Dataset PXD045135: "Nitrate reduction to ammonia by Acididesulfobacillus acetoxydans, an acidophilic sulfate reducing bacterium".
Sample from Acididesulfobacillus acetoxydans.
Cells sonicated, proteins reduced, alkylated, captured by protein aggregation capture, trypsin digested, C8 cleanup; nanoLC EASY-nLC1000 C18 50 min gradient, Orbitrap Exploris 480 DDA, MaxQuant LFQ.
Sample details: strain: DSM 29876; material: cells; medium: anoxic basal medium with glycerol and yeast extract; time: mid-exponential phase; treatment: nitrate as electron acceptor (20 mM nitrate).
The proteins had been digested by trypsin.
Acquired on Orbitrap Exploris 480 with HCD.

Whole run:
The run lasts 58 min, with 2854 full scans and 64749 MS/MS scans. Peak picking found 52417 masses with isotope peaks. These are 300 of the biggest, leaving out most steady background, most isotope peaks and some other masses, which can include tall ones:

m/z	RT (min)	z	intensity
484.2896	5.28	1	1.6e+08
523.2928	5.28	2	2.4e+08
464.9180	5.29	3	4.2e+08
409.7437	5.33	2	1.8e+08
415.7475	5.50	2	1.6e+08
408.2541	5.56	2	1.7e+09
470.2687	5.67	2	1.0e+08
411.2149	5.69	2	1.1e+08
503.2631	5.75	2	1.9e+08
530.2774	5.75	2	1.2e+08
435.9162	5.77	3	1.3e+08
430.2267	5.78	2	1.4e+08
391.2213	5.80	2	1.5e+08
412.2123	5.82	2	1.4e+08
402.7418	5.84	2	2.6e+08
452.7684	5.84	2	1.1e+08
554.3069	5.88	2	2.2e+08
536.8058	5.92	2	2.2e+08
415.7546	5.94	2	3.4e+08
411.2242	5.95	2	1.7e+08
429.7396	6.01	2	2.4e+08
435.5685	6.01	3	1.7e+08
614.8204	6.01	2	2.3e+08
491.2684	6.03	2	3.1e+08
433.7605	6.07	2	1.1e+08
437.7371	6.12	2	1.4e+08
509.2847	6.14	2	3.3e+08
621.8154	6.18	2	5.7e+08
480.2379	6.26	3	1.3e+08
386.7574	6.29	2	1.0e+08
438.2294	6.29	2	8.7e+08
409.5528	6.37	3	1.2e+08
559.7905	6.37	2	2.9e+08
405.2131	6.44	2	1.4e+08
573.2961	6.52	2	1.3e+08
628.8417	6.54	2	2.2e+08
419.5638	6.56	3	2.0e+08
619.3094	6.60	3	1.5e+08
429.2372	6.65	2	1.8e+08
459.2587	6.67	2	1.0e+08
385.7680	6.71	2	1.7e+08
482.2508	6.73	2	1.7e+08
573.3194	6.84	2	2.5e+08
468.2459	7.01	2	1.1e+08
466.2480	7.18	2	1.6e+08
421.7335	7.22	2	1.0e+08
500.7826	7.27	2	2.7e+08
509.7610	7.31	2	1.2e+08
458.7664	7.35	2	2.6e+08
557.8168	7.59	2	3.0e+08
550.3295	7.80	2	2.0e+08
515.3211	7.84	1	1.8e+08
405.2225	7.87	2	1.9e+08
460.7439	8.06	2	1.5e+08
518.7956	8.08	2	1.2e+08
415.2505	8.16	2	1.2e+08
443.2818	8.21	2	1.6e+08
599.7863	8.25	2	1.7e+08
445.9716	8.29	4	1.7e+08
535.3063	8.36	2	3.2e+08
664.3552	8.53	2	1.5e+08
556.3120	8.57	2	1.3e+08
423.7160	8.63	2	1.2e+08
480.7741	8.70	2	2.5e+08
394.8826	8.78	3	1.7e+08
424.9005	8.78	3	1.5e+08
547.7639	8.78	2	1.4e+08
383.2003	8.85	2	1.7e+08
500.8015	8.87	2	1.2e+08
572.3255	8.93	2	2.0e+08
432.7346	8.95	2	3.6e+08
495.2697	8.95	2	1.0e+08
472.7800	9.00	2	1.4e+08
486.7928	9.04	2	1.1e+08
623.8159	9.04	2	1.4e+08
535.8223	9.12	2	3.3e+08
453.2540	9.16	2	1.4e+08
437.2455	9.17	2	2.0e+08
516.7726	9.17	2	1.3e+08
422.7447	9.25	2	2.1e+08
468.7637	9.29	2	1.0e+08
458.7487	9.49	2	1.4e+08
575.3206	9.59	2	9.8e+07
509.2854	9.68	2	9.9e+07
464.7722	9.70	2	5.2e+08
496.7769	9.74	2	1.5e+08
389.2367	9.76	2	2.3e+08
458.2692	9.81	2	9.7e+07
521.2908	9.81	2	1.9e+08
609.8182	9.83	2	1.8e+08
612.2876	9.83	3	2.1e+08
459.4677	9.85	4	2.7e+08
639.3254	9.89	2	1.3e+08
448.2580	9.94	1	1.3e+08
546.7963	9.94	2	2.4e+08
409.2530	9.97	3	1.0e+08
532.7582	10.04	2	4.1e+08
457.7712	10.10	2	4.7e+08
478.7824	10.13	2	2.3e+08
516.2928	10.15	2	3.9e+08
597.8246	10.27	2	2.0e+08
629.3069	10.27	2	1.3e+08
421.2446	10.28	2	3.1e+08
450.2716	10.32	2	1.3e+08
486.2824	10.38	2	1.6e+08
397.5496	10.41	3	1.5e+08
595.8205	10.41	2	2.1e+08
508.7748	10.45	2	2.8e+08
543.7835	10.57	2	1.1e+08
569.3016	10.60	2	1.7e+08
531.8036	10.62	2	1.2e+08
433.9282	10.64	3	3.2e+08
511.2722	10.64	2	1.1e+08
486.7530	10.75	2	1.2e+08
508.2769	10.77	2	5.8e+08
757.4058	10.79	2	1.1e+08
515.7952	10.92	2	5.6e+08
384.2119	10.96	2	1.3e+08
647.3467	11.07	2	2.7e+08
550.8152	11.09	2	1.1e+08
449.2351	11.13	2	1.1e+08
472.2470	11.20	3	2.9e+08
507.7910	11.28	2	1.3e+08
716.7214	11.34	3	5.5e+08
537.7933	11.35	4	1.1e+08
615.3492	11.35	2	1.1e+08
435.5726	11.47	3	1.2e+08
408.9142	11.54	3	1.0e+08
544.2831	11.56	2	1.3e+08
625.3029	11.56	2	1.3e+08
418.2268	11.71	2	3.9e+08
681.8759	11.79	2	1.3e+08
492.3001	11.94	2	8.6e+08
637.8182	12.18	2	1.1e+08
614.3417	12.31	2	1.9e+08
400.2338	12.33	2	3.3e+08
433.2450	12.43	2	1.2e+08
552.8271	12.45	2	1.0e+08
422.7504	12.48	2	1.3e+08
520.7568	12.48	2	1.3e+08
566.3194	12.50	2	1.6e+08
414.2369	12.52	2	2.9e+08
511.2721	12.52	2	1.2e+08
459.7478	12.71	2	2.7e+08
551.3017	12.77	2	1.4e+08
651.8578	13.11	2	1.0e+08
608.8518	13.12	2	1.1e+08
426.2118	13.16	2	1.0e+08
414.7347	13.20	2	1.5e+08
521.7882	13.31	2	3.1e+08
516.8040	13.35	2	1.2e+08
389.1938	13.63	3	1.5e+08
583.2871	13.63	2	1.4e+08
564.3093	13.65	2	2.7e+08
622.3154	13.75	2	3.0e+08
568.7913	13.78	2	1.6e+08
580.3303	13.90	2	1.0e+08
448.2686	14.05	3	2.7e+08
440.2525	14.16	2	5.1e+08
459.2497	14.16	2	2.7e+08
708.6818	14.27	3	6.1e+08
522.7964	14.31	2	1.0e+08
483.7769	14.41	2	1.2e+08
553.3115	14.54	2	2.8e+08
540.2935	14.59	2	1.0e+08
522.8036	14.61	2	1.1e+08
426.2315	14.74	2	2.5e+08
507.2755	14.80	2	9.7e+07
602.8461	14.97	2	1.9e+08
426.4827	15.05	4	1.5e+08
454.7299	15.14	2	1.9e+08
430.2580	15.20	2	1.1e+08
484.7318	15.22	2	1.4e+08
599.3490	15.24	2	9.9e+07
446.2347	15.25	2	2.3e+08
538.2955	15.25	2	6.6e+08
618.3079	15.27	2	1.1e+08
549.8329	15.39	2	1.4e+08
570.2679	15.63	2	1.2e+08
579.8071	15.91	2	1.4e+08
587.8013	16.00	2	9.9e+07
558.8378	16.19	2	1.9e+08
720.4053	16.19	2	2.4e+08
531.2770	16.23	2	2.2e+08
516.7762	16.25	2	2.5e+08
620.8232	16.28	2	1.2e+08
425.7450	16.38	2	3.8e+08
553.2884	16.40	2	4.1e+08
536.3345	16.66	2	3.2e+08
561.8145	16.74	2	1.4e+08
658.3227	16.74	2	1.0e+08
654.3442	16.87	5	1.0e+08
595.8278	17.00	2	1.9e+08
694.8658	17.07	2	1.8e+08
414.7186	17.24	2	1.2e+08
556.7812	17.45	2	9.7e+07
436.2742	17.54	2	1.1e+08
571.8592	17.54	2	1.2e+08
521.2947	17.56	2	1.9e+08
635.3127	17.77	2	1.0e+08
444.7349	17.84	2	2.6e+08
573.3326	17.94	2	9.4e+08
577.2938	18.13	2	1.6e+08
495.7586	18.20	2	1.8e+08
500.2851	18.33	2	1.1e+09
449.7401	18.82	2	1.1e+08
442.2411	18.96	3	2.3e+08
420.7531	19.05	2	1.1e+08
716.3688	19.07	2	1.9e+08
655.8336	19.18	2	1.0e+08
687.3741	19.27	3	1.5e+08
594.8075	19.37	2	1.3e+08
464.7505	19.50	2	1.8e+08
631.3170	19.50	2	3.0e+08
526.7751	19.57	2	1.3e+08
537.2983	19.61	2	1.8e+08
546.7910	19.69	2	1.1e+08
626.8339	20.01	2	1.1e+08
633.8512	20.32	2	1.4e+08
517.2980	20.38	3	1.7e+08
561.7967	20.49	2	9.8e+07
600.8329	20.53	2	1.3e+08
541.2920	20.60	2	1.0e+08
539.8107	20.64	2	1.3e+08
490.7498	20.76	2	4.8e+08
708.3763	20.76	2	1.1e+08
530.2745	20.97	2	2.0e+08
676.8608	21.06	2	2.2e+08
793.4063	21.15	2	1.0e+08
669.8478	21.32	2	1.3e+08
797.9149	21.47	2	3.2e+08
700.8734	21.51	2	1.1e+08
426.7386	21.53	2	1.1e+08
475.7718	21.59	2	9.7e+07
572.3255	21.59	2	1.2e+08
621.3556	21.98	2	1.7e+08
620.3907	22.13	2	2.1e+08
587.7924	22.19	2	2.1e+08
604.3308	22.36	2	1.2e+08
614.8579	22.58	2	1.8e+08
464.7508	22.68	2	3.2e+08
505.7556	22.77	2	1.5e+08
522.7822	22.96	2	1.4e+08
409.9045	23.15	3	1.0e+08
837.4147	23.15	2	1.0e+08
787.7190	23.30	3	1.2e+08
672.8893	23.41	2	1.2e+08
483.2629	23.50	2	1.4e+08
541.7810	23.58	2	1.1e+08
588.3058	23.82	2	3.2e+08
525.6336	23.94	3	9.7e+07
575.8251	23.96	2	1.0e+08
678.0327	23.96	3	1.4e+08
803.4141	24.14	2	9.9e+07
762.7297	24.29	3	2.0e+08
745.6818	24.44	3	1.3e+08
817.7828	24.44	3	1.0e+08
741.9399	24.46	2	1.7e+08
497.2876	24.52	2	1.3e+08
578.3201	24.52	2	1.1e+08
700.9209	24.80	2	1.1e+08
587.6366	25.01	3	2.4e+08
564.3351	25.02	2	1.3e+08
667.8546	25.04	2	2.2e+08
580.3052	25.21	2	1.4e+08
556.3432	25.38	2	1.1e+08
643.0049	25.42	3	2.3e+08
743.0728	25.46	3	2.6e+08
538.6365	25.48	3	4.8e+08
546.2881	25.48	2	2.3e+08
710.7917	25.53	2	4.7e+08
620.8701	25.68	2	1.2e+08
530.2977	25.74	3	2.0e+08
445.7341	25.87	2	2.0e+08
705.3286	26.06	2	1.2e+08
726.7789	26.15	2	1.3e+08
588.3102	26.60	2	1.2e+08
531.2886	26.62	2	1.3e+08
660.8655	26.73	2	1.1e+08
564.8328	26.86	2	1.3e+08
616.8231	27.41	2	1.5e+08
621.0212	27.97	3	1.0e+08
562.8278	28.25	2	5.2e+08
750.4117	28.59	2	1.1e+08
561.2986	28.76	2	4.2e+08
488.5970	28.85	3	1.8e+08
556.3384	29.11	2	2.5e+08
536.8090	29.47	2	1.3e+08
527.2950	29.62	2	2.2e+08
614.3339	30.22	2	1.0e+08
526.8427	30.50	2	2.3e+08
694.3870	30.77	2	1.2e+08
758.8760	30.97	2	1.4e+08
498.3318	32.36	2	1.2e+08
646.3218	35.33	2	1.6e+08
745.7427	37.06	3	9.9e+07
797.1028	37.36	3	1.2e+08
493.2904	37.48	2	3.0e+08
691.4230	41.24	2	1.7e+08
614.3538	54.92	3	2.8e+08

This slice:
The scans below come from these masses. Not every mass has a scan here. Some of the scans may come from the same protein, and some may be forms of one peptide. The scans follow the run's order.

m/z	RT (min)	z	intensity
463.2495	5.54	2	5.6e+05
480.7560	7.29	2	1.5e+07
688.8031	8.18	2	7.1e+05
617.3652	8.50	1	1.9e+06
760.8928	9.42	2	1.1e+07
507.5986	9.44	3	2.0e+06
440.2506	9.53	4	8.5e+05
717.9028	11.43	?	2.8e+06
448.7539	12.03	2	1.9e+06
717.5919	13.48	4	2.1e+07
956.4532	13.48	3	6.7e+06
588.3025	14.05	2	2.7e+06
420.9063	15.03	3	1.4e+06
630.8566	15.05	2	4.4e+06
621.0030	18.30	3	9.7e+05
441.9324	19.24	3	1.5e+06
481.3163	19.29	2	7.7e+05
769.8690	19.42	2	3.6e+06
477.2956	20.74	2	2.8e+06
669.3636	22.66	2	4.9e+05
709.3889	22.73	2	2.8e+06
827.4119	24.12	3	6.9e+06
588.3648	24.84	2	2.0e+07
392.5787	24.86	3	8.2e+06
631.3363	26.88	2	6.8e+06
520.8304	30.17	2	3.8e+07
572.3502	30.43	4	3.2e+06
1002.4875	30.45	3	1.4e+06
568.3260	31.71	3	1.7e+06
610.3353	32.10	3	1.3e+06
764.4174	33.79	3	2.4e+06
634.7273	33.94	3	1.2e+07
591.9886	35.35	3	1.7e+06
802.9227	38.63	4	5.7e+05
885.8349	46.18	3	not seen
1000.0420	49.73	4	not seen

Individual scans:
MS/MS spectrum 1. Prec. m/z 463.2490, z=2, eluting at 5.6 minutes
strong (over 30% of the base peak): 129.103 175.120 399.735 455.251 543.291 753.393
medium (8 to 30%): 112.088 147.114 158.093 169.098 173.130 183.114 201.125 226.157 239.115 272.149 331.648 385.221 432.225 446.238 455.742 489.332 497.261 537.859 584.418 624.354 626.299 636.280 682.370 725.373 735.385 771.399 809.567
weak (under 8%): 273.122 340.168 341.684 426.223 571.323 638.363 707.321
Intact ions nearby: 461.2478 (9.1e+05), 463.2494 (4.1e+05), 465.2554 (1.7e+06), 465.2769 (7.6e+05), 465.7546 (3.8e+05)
Identified fragments:
- y1, 175.12
- y4, 426.22
- y5, 497.26
- y6, 626.30
- y7, 725.37
- b2, 201.13
- y1-NH3, 158.09
- b2-H2O, 183.11
- a2, 173.13
- immonium R-NH3, 112.09
Matches: {"SLVEAHGGR": "confident, 99%"}

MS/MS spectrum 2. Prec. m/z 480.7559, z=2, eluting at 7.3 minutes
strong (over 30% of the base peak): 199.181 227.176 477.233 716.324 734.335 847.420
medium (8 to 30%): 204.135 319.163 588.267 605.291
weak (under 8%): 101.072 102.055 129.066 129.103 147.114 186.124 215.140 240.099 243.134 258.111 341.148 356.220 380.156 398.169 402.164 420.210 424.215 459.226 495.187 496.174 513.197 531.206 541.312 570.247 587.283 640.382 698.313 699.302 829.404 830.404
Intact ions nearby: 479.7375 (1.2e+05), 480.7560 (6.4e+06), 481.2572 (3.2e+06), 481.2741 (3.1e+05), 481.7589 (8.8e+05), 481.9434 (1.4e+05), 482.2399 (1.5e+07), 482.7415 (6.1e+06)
Identified fragments:
- y1, 147.11
- y2, 204.14
- y3, 319.16
- y4, 420.21
- y5, 477.23
- y6, 605.29
- y7, 734.34
- y8, 847.42
- y8 2+, 424.22
- b2, 227.18
- b3, 356.22
- y1-H2O, 129.10
- y2-H2O, 186.12
- y5-H2O, 459.23
- y6-H2O, 587.28
- y6-NH3, 588.27
- y7-H2O, 716.32
- y8-H2O, 829.40
- a2, 199.18
- internal-LE-CO, 215.14
- internal-EQ-H2O, 240.10
- internal-LE, 243.13
- internal-EQ, 258.11
- internal-QGTD, 402.16
- immonium Q, 101.07
- immonium E, 102.06
Matches: {"LLEQGTDGK": "confident, 99%"}

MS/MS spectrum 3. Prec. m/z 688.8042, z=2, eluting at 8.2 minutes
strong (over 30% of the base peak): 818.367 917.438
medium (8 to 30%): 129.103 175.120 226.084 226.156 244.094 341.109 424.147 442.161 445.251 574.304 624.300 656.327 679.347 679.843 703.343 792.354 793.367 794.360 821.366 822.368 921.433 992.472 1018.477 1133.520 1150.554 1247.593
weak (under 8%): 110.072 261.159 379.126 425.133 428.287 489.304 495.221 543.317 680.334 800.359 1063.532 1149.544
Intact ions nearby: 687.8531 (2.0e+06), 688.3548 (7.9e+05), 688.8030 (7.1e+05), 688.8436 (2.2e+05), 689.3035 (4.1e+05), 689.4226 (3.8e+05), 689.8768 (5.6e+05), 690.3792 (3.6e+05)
Identified fragments: -
Matches: no reliable match

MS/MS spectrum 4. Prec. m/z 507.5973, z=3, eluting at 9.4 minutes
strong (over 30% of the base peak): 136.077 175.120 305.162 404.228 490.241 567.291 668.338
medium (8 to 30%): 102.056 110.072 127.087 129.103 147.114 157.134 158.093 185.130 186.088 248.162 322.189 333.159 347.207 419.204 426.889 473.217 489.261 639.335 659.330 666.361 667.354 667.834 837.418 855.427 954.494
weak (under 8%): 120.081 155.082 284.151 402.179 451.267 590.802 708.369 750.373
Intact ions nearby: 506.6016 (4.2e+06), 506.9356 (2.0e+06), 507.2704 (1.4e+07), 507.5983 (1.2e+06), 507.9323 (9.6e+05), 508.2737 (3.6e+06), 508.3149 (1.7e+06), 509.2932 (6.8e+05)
Identified fragments:
- y1, 175.12
- y3, 347.21
- y4, 404.23
- y5, 567.29
- y5 2+, 284.15
- y6, 666.36
- b4, 451.27
- b8, 855.43
- b9, 954.49
- y1-NH3, 158.09
- b7-H2O, 708.37
- b8-H2O, 837.42
- immonium E, 102.06
- immonium H, 110.07
- immonium Y, 136.08
Matches: {"IVHTSTSEVYGTAR": "confident, 99%"}

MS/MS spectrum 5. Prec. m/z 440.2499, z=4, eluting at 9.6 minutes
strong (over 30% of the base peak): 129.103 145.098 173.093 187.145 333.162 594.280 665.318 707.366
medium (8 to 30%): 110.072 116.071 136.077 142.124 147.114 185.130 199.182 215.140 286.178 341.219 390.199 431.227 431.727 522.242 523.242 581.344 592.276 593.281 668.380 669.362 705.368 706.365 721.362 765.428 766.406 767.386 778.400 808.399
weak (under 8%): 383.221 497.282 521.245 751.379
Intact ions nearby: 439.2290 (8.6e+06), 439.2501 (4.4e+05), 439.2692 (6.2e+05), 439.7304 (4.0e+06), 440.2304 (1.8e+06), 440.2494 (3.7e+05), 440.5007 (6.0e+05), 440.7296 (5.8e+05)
Identified fragments:
- y1, 147.11
- y5, 581.34
- y6, 668.38
- y7, 765.43
- y7 2+, 383.22
- y14 2+, 766.41
- b3, 341.22
- b9 2+, 497.28
- y1-H2O, 129.10
- a2, 199.18
- immonium H, 110.07
Matches: {"LLNQRPSPSPSPLHSK": "probable, 90%"}
Likely also present: TALAMGADK [z=2] - b2 173.09, b3 286.18, y4 390.20, y5 521.25, y6 592.28, y7 705.37

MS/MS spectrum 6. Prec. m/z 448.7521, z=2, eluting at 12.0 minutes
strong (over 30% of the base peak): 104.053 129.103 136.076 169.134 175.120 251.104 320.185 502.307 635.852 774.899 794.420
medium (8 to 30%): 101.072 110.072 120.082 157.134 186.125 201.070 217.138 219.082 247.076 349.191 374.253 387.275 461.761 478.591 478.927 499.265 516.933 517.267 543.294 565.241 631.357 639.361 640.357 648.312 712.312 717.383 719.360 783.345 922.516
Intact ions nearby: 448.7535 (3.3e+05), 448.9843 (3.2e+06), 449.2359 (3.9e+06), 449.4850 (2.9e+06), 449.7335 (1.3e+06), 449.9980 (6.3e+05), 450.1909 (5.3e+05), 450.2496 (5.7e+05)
Identified fragments:
- y1, 175.12
- y3, 387.28
- y4, 502.31
- y5, 639.36
- y5 2+, 320.19
- immonium H, 110.07
Matches: {"GSLHDLVR": "confident, 98%"}
Likely also present: LMDYGKYKYEQAKR [z=4] - y3 374.25, y5 631.36, y6 794.42, y7 922.52

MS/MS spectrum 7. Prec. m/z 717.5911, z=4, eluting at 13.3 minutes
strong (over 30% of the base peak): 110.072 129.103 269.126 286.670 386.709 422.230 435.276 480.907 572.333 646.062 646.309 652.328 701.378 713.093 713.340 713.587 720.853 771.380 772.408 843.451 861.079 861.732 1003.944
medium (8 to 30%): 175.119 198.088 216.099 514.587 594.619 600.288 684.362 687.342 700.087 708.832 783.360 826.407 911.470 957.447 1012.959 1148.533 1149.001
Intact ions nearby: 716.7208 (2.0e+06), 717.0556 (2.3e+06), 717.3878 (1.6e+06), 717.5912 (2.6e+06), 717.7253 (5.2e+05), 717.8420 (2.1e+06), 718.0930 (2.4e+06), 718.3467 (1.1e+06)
Identified fragments:
- y1, 175.12
- y3, 435.28
- y4, 572.33
- y4 2+, 286.67
- y5, 701.38
- y6, 772.41
- y6 2+, 386.71
- y7, 843.45
- y7 2+, 422.23
- y13 2+, 652.33
- y14 2+, 720.85
- y14 3+, 480.91
- y15 2+, 771.38
- y15 3+, 514.59
- y17 3+, 600.29
- y18 2+, 957.45
- y24 3+, 861.08
- b3, 216.10
- b9, 826.41
- b21 2+, 1012.96
- b3-H2O, 198.09
- b4-H2O, 269.13
- b21-H2O 2+, 1003.94
- parent-H2O 4+, 713.09
- parent-NH3 4+, 713.34
- immonium H, 110.07
- parent-NH3 4+ isotope, 713.59
Matches: {"AGSAPKDQAQDQETHGGATSSAAEHFLR": "confident, 99%"}

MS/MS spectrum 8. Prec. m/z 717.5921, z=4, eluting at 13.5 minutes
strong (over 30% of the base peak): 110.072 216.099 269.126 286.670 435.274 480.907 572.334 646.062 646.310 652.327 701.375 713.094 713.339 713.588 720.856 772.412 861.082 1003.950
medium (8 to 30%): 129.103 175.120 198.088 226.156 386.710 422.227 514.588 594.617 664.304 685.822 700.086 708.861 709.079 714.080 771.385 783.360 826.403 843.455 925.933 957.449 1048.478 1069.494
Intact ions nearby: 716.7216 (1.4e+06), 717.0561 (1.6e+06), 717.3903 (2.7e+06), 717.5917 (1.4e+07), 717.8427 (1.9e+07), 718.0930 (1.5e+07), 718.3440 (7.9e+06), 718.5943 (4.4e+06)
Same precursor as scan 7 and at about the same time. Shared peaks include scan 7's y7 2+, y13 2+, y14 2+, y14 3+, y15 2+, y15 3+, y18 2+ and y24 3+.
Identified fragments:
- y1, 175.12
- y3, 435.27
- y4, 572.33
- y4 2+, 286.67
- y5, 701.38
- y6, 772.41
- y6 2+, 386.71
- y7, 843.46
- y7 2+, 422.23
- y13 2+, 652.33
- y14 2+, 720.86
- y14 3+, 480.91
- y15 2+, 771.39
- y15 3+, 514.59
- y18 2+, 957.45
- y24 3+, 861.08
- b3, 216.10
- b9, 826.40
- b11, 1069.49
- b19 2+, 925.93
- b22 2+, 1048.48
- b3-H2O, 198.09
- b4-H2O, 269.13
- b21-H2O 2+, 1003.95
- parent-H2O 4+, 713.09
- parent-NH3 4+, 713.34
- internal-PK, 226.16
- immonium H, 110.07
- parent-NH3 4+ isotope, 713.59
Matches: {"AGSAPKDQAQDQETHGGATSSAAEHFLR": "confident, 99%"}

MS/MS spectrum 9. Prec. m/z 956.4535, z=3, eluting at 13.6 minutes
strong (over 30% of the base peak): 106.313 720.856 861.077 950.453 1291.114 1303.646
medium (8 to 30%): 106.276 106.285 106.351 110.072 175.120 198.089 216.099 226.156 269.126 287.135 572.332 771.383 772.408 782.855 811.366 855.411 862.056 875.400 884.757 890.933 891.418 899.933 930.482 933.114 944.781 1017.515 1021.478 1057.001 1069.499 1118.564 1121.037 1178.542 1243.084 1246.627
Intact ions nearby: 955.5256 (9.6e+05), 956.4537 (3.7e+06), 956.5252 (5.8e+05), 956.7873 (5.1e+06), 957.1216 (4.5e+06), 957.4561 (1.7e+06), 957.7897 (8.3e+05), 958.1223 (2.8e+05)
Same neutral mass as scan 8, in a different charge state and at about the same time. The peaks in common include that scan's b3, b11, y1, y4, y6, y14 2+ and y15 2+.
Identified fragments:
- y1, 175.12
- y4, 572.33
- y6, 772.41
- y8, 930.48
- y9, 1017.52
- y10, 1118.56
- y12, 1246.63
- y13, 1303.65
- y14 2+, 720.86
- y15 2+, 771.38
- y17 2+, 899.93
- y19 2+, 1021.48
- y20 2+, 1057.00
- y21 2+, 1121.04
- y22 2+, 1178.54
- y24 2+, 1291.11
- y25 3+, 884.76
- b3, 216.10
- b4, 287.14
- b11, 1069.50
- b15 2+, 782.86
- b16 2+, 811.37
- b18 2+, 875.40
- y17-H2O 2+, 890.93
- y17-NH3 2+, 891.42
- b3-H2O, 198.09
- b4-H2O, 269.13
- parent-H2O 3+, 950.45
- internal-PK, 226.16
- immonium H, 110.07
Matches: {"AGSAPKDQAQDQETHGGATSSAAEHFLR": "confident, 99%"}

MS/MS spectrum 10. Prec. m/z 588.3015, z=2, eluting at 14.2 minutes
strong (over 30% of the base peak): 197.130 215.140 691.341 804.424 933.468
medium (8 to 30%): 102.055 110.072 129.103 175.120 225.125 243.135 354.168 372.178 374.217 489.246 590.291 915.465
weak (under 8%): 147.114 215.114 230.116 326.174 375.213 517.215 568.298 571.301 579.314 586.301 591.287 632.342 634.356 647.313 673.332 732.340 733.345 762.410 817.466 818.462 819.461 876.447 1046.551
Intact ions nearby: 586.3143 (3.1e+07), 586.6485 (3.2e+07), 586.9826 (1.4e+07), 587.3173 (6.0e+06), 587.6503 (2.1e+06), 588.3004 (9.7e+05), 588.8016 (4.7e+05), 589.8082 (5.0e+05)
Identified fragments:
- y1, 175.12
- y3, 374.22
- y4, 489.25
- y5, 590.29
- y6, 691.34
- y7, 804.42
- y8, 933.47
- y9, 1046.55
- b2, 243.14
- b3, 372.18
- y6-H2O, 673.33
- y8-H2O, 915.47
- b2-H2O, 225.13
- b3-H2O, 354.17
- b5-H2O, 568.30
- a1, 102.06
- a2, 215.14
Matches: {"EIEITTDAQR": "confident, 99%"}

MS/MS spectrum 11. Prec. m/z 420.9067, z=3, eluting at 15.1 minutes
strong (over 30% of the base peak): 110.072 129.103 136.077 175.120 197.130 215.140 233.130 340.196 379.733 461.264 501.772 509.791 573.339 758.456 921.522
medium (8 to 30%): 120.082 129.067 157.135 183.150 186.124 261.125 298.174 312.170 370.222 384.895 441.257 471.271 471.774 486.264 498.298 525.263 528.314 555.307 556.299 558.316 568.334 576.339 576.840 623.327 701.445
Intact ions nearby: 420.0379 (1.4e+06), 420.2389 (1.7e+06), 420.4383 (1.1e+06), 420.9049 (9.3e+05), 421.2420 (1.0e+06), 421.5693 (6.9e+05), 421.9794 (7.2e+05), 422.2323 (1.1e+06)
Identified fragments:
- y1, 175.12
- y5, 573.34
- y7, 758.46
- y7 2+, 379.73
- y8, 921.52
- y8 2+, 461.26
- y9 2+, 509.79
- y9 3+, 340.20
- a2, 215.14
- internal-GK, 186.12
- internal-PY-CO, 233.13
- internal-PY, 261.13
- immonium Y, 136.08
Matches: {"EIPYGKGEVLR": "confident, 99%"}

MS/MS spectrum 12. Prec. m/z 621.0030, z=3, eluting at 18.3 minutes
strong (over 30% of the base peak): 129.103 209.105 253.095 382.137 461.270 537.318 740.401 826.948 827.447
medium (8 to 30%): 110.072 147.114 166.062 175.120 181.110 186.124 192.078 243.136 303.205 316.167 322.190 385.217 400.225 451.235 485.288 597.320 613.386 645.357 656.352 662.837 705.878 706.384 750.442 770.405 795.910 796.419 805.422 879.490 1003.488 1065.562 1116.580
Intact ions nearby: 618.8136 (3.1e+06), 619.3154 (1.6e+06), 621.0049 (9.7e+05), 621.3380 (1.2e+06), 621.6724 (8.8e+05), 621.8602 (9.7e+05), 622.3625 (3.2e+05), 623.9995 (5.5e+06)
Identified fragments:
- y1, 147.11
- y3, 303.21
- y5, 537.32
- y8 2+, 461.27
- y12 2+, 656.35
- y13 2+, 705.88
- y14 2+, 770.41
- y15 2+, 826.95
- y16 3+, 597.32
- b2, 209.11
- b3, 322.19
- b4, 451.24
- b12 2+, 662.84
- y1-H2O, 129.10
- a2, 181.11
- internal-LE, 243.14
- immonium H, 110.07
- y13 2+ isotope, 706.38
- y15 2+ isotope, 827.45
Matches: {"AHLEVFAGDIRDPHGVK": "confident, 99%"}
Likely also present: DHEPAFVWEHKNPVR [z=3] - y1 175.12, b2 253.10, b3 382.14, y4 485.29, y5 613.39, y6 750.44, y7 879.49, y8 1065.56

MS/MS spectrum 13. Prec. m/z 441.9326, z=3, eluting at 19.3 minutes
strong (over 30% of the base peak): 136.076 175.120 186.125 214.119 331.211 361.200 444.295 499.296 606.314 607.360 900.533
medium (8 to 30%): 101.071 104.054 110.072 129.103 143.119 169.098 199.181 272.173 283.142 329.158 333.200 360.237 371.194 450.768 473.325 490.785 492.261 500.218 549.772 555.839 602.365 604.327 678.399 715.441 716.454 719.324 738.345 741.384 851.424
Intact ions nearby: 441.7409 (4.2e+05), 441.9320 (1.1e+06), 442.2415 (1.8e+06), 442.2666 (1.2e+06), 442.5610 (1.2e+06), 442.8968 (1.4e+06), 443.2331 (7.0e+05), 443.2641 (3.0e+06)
Identified fragments:
- y1, 175.12
- y3, 360.24
- y4, 473.33
- y5, 602.37
- y8, 900.53
- y8 2+, 450.77
- y9 2+, 499.30
- y9 3+, 333.20
- y10 2+, 555.84
- b2, 214.12
- y9-NH3 2+, 490.79
- a2, 186.13
- internal-PGQ, 283.14
- internal-QIE, 371.19
- immonium Q, 101.07
Matches: {"NVLPGQIELGKR": "confident, 99%"}
Likely also present: MKEMQAYIGVR [z=3] - y3 331.21, y4 444.30, y5 607.36, y6 678.40, b6 719.32

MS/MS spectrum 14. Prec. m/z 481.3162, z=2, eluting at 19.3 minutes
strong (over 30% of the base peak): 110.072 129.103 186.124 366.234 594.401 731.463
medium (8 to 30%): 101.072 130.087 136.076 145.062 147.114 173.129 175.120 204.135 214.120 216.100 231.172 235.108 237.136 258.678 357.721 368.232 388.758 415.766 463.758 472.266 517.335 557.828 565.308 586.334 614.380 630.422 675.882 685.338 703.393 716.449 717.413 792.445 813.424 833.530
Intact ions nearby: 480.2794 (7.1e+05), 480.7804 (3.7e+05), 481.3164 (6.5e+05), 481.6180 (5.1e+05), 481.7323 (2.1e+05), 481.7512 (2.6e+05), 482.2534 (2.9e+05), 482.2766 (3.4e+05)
Identified fragments:
- y2, 231.17
- y3, 368.23
- y7 2+, 388.76
- y8, 833.53
- b2, 186.12
- b6, 594.40
- b7, 731.46
- b7 2+, 366.23
- b8 2+, 415.77
- b7-NH3 2+, 357.72
- internal-VH, 237.14
- immonium H, 110.07
Matches: {"KGPVLVHVL": "confident, 98%"}

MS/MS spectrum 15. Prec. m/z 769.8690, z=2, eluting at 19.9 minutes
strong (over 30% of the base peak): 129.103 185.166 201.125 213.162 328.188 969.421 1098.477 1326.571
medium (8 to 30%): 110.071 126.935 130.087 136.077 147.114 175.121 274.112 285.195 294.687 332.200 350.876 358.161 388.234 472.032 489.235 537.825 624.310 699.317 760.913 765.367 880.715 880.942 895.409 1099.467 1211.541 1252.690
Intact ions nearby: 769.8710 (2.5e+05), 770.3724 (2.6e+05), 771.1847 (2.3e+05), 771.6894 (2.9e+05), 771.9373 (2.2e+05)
Identified fragments:
- y1, 147.11
- y3, 332.20
- y5, 624.31
- y8, 969.42
- y9, 1098.48
- y10, 1211.54
- y11, 1326.57
- b2, 213.16
- b3, 328.19
- y1-H2O, 129.10
- y1-NH3, 130.09
- a2, 185.17
- internal-DIE, 358.16
- immonium Y, 136.08
Matches: {"LVDIETEDEYQGK": "confident, 99%"}

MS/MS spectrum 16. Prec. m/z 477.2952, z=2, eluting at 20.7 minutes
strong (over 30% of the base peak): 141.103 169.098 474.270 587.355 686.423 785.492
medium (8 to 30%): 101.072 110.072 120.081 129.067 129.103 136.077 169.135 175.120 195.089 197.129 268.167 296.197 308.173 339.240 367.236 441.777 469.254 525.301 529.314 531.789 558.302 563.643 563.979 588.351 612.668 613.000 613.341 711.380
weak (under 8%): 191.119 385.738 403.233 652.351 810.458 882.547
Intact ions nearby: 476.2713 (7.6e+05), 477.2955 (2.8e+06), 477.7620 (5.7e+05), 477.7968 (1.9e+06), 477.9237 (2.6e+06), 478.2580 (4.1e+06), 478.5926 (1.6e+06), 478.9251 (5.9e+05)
Identified fragments:
- y1, 175.12
- y3, 403.23
- y4, 474.27
- y5, 587.36
- y6, 686.42
- y7, 785.49
- y8, 882.55
- y8 2+, 441.78
- b2, 169.10
- b3, 268.17
- b4, 367.24
- a2, 141.10
- a4, 339.24
- internal-PV-CO, 169.14
- internal-PV, 197.13
- internal-PVV, 296.20
Matches: {"APVVLAIDR": "confident, 99%"}

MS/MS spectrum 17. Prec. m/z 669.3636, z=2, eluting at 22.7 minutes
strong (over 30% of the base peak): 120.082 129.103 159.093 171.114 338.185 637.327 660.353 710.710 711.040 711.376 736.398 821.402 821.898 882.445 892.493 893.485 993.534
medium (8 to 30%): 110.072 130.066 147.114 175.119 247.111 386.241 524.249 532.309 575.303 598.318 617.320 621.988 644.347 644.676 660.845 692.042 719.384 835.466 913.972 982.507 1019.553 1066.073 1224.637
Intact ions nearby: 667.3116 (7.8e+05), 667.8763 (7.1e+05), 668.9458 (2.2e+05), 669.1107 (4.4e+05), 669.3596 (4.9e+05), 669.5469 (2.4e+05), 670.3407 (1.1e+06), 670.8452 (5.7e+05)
Identified fragments:
- y1, 175.12
- y2, 338.19
- y4, 524.25
- y5, 637.33
- y6, 736.40
- y7, 835.47
- y8, 892.49
- y9, 993.53
- y12, 1224.64
- b2, 171.11
- y6-NH3, 719.38
- y11-H2O 2+, 575.30
- b11-H2O, 982.51
- parent-H2O 2+, 660.35
- parent-NH3 2+, 660.85
Matches: {"LGSSTGVVLADYR": "confident, 99%"}

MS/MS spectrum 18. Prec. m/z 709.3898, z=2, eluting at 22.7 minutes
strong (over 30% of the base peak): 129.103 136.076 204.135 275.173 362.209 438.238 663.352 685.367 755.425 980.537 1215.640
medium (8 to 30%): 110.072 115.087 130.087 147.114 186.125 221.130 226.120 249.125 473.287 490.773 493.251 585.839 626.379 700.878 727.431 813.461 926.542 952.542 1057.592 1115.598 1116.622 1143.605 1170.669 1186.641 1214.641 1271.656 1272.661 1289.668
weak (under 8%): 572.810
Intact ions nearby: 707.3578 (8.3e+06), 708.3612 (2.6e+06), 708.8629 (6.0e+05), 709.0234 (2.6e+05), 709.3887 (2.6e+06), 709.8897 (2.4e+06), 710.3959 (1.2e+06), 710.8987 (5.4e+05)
Identified fragments:
- y1, 147.11
- y2, 204.14
- y3, 275.17
- y4, 438.24
- y6, 663.35
- b5, 626.38
- b6, 755.43
- b8, 980.54
- b8 2+, 490.77
- b9, 1143.61
- b10, 1214.64
- b11, 1271.66
- y1-H2O, 129.10
- y1-NH3, 130.09
- y2-H2O, 186.13
- a6, 727.43
- a8, 952.54
- a10, 1186.64
- parent-NH3 2+, 700.88
- internal-PQ, 226.12
- immonium Y, 136.08
- b10 isotope, 1215.64
- b11 isotope, 1272.66
Matches: {"RLLGWEPQYAGK": "confident, 99%"}
Likely also present: TFIMLKPDAVQR [z=2] - b2 249.13, b3 362.21, y4 473.29, b4 493.25, y6 685.37, y7 813.46, y8 926.54, y9 1057.59, b10 1116.62, y10 1170.67

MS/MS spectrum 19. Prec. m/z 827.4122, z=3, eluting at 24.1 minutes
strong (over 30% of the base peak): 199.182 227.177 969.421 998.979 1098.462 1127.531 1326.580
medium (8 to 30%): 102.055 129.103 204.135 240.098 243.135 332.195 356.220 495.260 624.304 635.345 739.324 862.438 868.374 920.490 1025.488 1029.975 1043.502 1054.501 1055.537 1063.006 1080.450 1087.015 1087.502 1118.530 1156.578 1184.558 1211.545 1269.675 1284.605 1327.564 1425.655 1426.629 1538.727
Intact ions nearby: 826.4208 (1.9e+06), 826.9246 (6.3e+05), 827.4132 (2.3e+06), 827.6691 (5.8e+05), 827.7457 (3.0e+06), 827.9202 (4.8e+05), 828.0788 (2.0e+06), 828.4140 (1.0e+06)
Compared with scan 15, this peptide measures about 941.49 Da heavier. Recurring here: that scan's y3, y5, y8, y9, y10 and y11. Moved by the same mass: scan 15's b3 to 1269.68 (b12 here).
Identified fragments:
- y2, 204.14
- y3, 332.20
- y4, 495.26
- y5, 624.30
- y6, 739.32
- y7, 868.37
- y8, 969.42
- y9, 1098.46
- y10, 1211.55
- y11, 1326.58
- y12, 1425.66
- y13, 1538.73
- y15 2+, 862.44
- y18 2+, 998.98
- y19 2+, 1063.01
- y20 2+, 1127.53
- b2, 227.18
- b3, 356.22
- b12, 1269.68
- b12 2+, 635.35
- y1-H2O, 129.10
- y9-H2O, 1080.45
- y19-NH3 2+, 1054.50
- y20-H2O 2+, 1118.53
- a2, 199.18
- internal-LE, 243.14
- immonium E, 102.06
Matches: {"LLEQGTDGKLVDIETEDEYQGK": "confident, 99%"}

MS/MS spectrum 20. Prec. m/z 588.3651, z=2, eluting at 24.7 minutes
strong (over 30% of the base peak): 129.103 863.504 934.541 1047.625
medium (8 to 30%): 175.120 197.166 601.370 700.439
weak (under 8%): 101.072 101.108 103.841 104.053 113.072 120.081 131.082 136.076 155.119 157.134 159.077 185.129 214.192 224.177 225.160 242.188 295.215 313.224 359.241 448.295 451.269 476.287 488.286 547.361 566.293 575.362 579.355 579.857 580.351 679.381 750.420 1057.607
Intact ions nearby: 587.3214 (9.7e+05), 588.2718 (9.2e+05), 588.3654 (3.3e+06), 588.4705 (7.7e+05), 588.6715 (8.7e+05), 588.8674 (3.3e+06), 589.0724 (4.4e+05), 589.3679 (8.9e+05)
Identified fragments:
- y1, 175.12
- y3, 359.24
- y4, 488.29
- y5, 601.37
- y6, 700.44
- y7, 863.50
- y8, 934.54
- y9, 1047.63
- b2, 242.19
- b3, 313.22
- b4, 476.29
- b5, 575.36
- b2-H2O, 224.18
- b2-NH3, 225.16
- b3-H2O, 295.22
- a1, 101.11
- a2, 214.19
- a4, 448.30
- a5, 547.36
- parent-H2O 2+, 579.36
- parent-NH3 2+, 579.86
- internal-LA-CO, 157.13
- internal-LA, 185.13
- immonium Y, 136.08
Matches: {"KLAYVLEAIR": "confident, 99%"}

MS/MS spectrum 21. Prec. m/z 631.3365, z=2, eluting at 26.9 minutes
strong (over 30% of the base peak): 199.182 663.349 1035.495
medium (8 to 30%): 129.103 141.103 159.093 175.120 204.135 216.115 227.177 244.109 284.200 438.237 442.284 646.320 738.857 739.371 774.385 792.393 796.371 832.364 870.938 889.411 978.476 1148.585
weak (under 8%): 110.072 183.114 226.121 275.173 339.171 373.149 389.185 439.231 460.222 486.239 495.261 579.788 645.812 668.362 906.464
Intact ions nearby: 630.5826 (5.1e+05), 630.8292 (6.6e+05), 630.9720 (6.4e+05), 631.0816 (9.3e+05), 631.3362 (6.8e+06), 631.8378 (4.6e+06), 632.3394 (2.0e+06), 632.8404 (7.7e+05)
Relative to scan 18, this peptide measures about 156.11 Da lighter. Shared peaks include scan 18's y2, y3, y4 and y6.
Identified fragments:
- y2, 204.14
- y3, 275.17
- y4, 438.24
- y6, 663.35
- y7, 792.39
- y8, 978.48
- y9, 1035.50
- y10, 1148.59
- b2, 227.18
- b3, 284.20
- y1-H2O, 129.10
- y6-NH3, 646.32
- y7-H2O, 774.39
- a2, 199.18
- internal-GW-CO, 216.12
- internal-PQ, 226.12
- internal-GW, 244.11
- internal-PQY, 389.19
- internal-PQYA, 460.22
- internal-LGWE, 486.24
- immonium W, 159.09
Matches: {"LLGWEPQYAGK": "confident, 99%"}

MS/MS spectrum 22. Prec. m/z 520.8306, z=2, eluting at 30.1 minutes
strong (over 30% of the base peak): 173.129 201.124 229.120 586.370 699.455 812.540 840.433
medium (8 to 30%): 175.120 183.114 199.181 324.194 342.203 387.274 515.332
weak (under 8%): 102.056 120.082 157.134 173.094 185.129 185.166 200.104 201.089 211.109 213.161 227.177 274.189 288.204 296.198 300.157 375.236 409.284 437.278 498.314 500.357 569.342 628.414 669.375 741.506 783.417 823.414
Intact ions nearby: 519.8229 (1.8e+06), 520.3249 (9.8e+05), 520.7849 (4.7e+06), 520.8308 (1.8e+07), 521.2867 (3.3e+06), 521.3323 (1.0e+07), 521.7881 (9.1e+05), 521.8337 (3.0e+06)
Identified fragments:
- y1, 175.12
- y2, 288.20
- y3, 387.27
- y4, 515.33
- y5, 586.37
- y6, 699.46
- y7, 812.54
- b2, 229.12
- b3, 342.20
- y5-NH3, 569.34
- b2-H2O, 211.11
- b3-H2O, 324.19
- b4-H2O, 437.28
- a1, 102.06
- a2, 201.12
- internal-LA-CO, 157.13
- internal-LA, 185.13
- internal-VL-CO, 185.17
- internal-LL-CO, 199.18
- internal-AQ, 200.10
- internal-VL, 213.16
- internal-LL, 227.18
Matches: {"EVLLAQVLR": "confident, 99%"}
Likely also present: AEVLQILVR [z=2] - b2 201.09, y2 274.19, b3 300.16, y4 500.36, y5 628.41, y6 741.51

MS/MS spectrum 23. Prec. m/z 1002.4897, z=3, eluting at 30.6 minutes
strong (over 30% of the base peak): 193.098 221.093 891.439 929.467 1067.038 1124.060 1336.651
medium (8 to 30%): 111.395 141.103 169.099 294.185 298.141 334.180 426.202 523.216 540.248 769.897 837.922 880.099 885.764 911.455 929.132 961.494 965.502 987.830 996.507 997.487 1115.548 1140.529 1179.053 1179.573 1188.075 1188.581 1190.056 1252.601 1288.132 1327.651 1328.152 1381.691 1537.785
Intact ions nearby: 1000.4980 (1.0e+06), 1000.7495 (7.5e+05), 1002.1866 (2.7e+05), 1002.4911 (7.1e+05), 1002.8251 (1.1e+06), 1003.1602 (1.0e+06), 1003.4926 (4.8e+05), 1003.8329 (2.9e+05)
Identified fragments:
- y2, 294.19
- y8, 965.50
- y12, 1381.69
- y14, 1537.79
- y15 2+, 837.92
- y16 2+, 911.46
- y19 2+, 1067.04
- y20 2+, 1124.06
- y21 2+, 1188.08
- y22 2+, 1252.60
- y23 2+, 1288.13
- y24 2+, 1336.65
- y24 3+, 891.44
- y25 3+, 929.13
- b2, 221.09
- b3, 334.18
- y20-NH3 2+, 1115.55
- y21-H2O 2+, 1179.05
- y21-NH3 2+, 1179.57
- y24-H2O 2+, 1327.65
- y24-NH3 2+, 1328.15
- a2, 193.10
- parent-H2O 3+, 996.51
- internal-PA-CO, 141.10
- internal-PA, 169.10
- internal-PAE, 298.14
- internal-PAEQ, 426.20
- internal-PAEQN, 540.25
- y25 3+ isotope, 929.47
- y21 2+ isotope, 1188.58
Matches: {"GYLPAEQNPDVFHGVGPFDRETGEVFK": "confident, 99%"}

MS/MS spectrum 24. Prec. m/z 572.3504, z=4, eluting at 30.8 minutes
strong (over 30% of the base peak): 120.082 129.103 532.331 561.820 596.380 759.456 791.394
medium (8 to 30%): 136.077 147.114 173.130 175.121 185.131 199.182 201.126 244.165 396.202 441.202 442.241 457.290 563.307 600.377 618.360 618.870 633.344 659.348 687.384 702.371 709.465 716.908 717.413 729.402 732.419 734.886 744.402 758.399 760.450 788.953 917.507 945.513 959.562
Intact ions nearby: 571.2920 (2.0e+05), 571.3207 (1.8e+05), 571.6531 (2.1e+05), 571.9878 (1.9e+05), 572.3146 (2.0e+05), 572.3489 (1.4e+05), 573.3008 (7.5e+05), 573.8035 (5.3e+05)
Identified fragments: -
Matches: unknown

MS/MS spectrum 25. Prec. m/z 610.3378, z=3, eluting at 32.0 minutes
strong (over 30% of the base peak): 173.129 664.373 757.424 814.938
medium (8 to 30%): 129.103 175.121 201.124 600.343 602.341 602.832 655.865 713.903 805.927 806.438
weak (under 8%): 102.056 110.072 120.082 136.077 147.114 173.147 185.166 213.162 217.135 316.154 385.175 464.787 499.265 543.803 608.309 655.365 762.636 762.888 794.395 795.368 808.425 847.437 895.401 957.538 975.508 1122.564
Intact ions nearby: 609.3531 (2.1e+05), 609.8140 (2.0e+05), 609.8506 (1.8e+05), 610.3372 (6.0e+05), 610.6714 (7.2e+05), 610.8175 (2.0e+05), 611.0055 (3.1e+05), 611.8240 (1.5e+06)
Identified fragments:
- y1, 175.12
- y9 2+, 543.80
- y10 2+, 600.34
- y11 2+, 664.37
- y12 2+, 713.90
- y13 2+, 757.42
- y14 2+, 814.94
- b2, 201.12
- b3, 316.15
- y11-H2O 2+, 655.37
- y11-NH3 2+, 655.87
- y14-H2O 2+, 805.93
- b4-H2O, 385.18
- a2, 173.13
- immonium E, 102.06
Matches: {"SLDSVQLAELAEEIRR": "probable, 90%"}

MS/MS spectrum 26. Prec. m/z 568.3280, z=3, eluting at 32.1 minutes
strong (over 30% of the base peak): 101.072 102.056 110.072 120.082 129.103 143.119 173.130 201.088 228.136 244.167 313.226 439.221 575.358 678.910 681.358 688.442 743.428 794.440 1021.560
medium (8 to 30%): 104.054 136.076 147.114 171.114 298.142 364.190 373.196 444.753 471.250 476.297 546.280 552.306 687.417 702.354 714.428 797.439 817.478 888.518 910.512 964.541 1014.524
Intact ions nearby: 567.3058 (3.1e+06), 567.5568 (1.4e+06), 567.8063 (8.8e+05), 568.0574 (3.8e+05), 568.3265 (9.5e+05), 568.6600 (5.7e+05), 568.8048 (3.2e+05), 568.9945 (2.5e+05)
Relative to scan 20, the neutral mass is about 527.25 Da heavier. Recurring here: scan 20's b3 and b5. Shifted by that mass: scan 20's y1 to 702.35 (y6 here).
Identified fragments:
- y6, 702.35
- b3, 313.23
- b5, 575.36
- b6, 688.44
- b7, 817.48
- b8, 888.52
- b12 2+, 678.91
- y2-H2O, 201.09
- y7-H2O, 797.44
- immonium Q, 101.07
- immonium E, 102.06
- immonium Y, 136.08
Matches: {"KLAYVLEAIRQAQEA": "confident, 99%"}

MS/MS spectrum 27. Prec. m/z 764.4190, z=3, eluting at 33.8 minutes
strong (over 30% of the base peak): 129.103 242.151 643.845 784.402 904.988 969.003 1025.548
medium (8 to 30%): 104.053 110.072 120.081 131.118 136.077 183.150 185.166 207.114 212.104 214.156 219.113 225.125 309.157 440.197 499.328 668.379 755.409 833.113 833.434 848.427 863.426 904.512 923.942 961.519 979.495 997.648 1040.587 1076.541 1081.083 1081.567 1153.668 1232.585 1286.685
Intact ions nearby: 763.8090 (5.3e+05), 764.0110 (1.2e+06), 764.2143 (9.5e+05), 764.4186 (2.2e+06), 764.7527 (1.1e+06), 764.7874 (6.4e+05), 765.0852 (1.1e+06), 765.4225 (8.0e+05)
Identified fragments:
- y13 2+, 784.40
- y14 2+, 848.43
- y17 2+, 969.00
- y18 2+, 1025.55
- b2, 242.15
- b2-NH3, 225.13
- a2, 214.16
- immonium F, 120.08
Matches: {"LQLGALQPTRDFNFVTDTVR": "possible, 60%"}

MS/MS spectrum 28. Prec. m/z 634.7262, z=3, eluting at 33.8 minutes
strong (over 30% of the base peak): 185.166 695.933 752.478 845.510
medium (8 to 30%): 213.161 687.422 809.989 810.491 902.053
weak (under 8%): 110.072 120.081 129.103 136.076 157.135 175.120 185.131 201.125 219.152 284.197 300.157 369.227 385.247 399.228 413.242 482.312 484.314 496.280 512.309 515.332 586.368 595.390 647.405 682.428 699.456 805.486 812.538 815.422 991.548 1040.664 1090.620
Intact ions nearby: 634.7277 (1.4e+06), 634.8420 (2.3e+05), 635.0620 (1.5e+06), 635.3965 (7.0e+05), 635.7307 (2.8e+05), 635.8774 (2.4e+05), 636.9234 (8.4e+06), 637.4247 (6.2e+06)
Against scan 22, this peptide measures about 861.51 Da heavier. The peaks in common include scan 22's y1, y4, y5, y6 and y7. Shifted by that mass: that scan's b2 to 1090.62 (b10 here).
Identified fragments:
- y1, 175.12
- y4, 515.33
- y5, 586.37
- y6, 699.46
- y7, 812.54
- y9, 1040.66
- y11 2+, 647.41
- y12 2+, 695.93
- y13 2+, 752.48
- y14 2+, 809.99
- y15 2+, 845.51
- y16 2+, 902.05
- b2, 213.16
- b3, 284.20
- b4, 399.23
- b5, 512.31
- b9, 991.55
- b9 2+, 496.28
- b10, 1090.62
- y6-NH3, 682.43
- y12-NH3 2+, 687.42
- a2, 185.17
- a5, 484.31
- internal-LAD, 300.16
- internal-LADL, 413.24
- y14 2+ isotope, 810.49
Matches: {"VLADLPPREVLLAQVLR": "confident, 99%"}

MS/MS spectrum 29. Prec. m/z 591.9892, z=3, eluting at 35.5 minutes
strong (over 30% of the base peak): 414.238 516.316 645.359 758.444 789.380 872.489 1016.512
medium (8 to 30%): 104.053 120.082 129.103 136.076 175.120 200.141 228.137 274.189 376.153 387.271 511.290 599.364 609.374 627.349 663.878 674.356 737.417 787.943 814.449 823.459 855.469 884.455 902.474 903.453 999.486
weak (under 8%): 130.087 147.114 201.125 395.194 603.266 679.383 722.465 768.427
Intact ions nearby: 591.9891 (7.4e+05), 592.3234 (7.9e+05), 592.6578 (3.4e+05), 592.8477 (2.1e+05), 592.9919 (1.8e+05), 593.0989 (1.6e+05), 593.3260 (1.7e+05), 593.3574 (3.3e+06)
Identified fragments:
- y1, 175.12
- y2, 274.19
- y3, 387.27
- y4, 516.32
- y5, 645.36
- y6, 758.44
- y7, 872.49
- b4, 414.24
- b5, 511.29
- b6, 674.36
- b7, 789.38
- b7 2+, 395.19
- b8, 902.47
- b9, 1016.51
- y5-H2O, 627.35
- y7-NH3, 855.47
- b8-H2O, 884.46
- b9-NH3, 999.49
- internal-IN-CO, 200.14
- internal-IN, 228.14
- internal-DPY, 376.15
- immonium Y, 136.08
Matches: {"KGLDPYDINIEELVR": "confident, 99%"}

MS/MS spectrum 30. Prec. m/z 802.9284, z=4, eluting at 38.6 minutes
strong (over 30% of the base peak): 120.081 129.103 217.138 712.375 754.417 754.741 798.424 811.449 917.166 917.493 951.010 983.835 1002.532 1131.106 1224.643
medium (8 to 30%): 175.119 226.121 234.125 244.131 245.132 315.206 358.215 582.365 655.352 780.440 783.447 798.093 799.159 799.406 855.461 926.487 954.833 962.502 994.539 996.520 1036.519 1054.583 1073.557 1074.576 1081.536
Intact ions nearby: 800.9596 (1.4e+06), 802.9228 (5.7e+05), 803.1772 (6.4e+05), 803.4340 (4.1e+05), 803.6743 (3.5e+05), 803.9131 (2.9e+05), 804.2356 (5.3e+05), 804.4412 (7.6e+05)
Identified fragments:
- y3, 315.21
- y6, 582.37
- y9, 855.46
- y10, 1002.53
- y11, 1073.56
- b6, 655.35
- b7, 712.38
- b8, 811.45
- b10, 996.52
- b12, 1224.64
- y1-H2O, 129.10
- a8, 783.45
- parent-H2O 4+, 798.42
- internal-PFL, 358.22
- immonium F, 120.08
Matches: {"RAAQEVGVQGLDPFLEGPTAVAFSADPVAPAK": "probable, 90%"}

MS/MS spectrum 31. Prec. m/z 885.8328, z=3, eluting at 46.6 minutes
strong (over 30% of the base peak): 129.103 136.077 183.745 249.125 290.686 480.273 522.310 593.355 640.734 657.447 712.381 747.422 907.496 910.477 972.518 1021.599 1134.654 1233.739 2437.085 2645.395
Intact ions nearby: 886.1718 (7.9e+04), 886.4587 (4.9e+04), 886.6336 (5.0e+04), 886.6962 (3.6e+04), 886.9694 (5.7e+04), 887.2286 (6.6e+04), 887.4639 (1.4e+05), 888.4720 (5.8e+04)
Identified fragments:
- y4, 480.27
- y5, 593.36
- y9, 1021.60
- y10, 1134.65
- y11, 1233.74
- b5, 522.31
- b8, 747.42
- b9, 910.48
- immonium Y, 136.08
Matches: {"HSILAPGAYVGEGAVVLDSILLPHAR": "probable, 90%"}

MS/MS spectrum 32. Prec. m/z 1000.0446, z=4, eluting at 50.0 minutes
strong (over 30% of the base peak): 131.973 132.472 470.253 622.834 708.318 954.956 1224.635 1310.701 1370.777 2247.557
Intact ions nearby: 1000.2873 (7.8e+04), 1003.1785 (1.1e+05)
Identified fragments:
- y13, 1370.78
- b9 2+, 470.25
- b12, 1224.64
Matches: {"RAAQEVGVQGLDPFLEGPTAVAFSADPVAPAKILSEFAK": "possible, 60%"}

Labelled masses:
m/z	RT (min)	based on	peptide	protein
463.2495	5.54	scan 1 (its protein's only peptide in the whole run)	SLVEAHGGR	histidine kinase (A0A8S0WRL8) (rests on one peptide)
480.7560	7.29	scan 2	LLEQGTDGK	YvlB/LiaX N-terminal domain-containing protein (A0A8S0WLK9)
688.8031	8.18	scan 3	unknown	-
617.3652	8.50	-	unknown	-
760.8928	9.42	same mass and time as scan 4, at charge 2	IVHTSTSEVYGTAR	NAD dependent epimerase/dehydratase, LLPSF_EDH_00030 family (A0A8S0Y0I8)
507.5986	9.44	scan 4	IVHTSTSEVYGTAR	NAD dependent epimerase/dehydratase, LLPSF_EDH_00030 family (A0A8S0Y0I8)
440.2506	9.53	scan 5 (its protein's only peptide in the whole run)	LLNQRPSPSPSPLHSK	HTH ArsR-type DNA-binding domain protein (A0A8S0WPY1) (rests on one peptide)
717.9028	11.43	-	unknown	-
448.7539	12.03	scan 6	GSLHDLVR	dxs
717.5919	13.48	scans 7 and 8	AGSAPKDQAQDQETHGGATSSAAEHFLR	YvlB/LiaX N-terminal domain-containing protein (A0A8S0WLK9)
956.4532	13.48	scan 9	AGSAPKDQAQDQETHGGATSSAAEHFLR	YvlB/LiaX N-terminal domain-containing protein (A0A8S0WLK9)
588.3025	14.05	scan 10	EIEITTDAQR	NAD dependent epimerase/dehydratase, LLPSF_EDH_00030 family (A0A8S0Y0I8)
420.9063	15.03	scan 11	EIPYGKGEVLR	dxs
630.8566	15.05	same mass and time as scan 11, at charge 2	EIPYGKGEVLR	dxs
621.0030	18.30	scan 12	AHLEVFAGDIRDPHGVK	NAD dependent epimerase/dehydratase, LLPSF_EDH_00030 family (A0A8S0Y0I8)
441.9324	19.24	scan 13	NVLPGQIELGKR	glgC
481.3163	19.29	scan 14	KGPVLVHVL	dxs
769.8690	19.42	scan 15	LVDIETEDEYQGK	YvlB/LiaX N-terminal domain-containing protein (A0A8S0WLK9)
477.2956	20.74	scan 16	APVVLAIDR	dxs
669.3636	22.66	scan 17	LGSSTGVVLADYR	rplJ
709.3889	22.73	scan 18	RLLGWEPQYAGK	NAD dependent epimerase/dehydratase, LLPSF_EDH_00030 family (A0A8S0Y0I8)
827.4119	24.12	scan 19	LLEQGTDGKLVDIETEDEYQGK	YvlB/LiaX N-terminal domain-containing protein (A0A8S0WLK9)
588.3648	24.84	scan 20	KLAYVLEAIR	rplJ
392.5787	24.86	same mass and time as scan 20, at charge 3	KLAYVLEAIR	rplJ
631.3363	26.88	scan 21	LLGWEPQYAGK	NAD dependent epimerase/dehydratase, LLPSF_EDH_00030 family (A0A8S0Y0I8)
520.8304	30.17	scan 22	EVLLAQVLR	rplJ
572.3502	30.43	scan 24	unknown	-
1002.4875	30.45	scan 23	GYLPAEQNPDVFHGVGPFDRETGEVFK	dxs
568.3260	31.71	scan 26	KLAYVLEAIRQAQEA	rplJ
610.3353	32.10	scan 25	SLDSVQLAELAEEIRR	dxs
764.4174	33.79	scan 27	LQLGALQPTRDFNFVTDTVR (uncertain)	NAD dependent epimerase/dehydratase, LLPSF_EDH_00030 family (A0A8S0Y0I8), if the peptide is right
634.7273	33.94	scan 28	VLADLPPREVLLAQVLR	rplJ
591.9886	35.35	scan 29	KGLDPYDINIEELVR	YvlB/LiaX N-terminal domain-containing protein (A0A8S0WLK9)
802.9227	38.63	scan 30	RAAQEVGVQGLDPFLEGPTAVAFSADPVAPAK	rplJ
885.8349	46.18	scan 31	HSILAPGAYVGEGAVVLDSILLPHAR	glgC
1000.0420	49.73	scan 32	RAAQEVGVQGLDPFLEGPTAVAFSADPVAPAKILSEFAK (uncertain)	rplJ, if the peptide is right

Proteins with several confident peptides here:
- Scans 2, 7, 8, 9, 15, 19 and 29: 5 peptides of YvlB/LiaX N-terminal domain-containing protein (DEACI_0703, A0A8S0WLK9). These scans cover residues 46-73 and 118-154 of its 162 residues.
- Scans 4, 10, 12, 18 and 21: 5 peptides of NAD dependent epimerase/dehydratase, LLPSF_EDH_00030 family (DEACI_2051, A0A8S0Y0I8). These scans cover residues 103-119, 170-183, 313-322 and 342-353 of its 383 residues. Scan 27 may belong here too.
- Scans 6, 11, 14, 16, 23 and 25: 6 peptides of 1-deoxy-D-xylulose-5-phosphate synthase (dxs, A0A8S0WGR8). These scans cover residues 15-30, 270-278, 284-310, 408-416, 487-497 and 628-635 of its 639 residues.
- Scans 13 and 31: 2 peptides of Glucose-1-phosphate adenylyltransferase (glgC, A0A8S0VY97). These scans cover residues 221-232 and 309-334 of its 396 residues.
- Scans 17, 20, 22, 26, 28 and 30: 6 peptides of Large ribosomal subunit protein uL10 (rplJ, A0A8S0WWA0). These scans cover residues 18-30, 61-92, 123-139 and 158-172 of its 172 residues. Scan 32 may belong here too.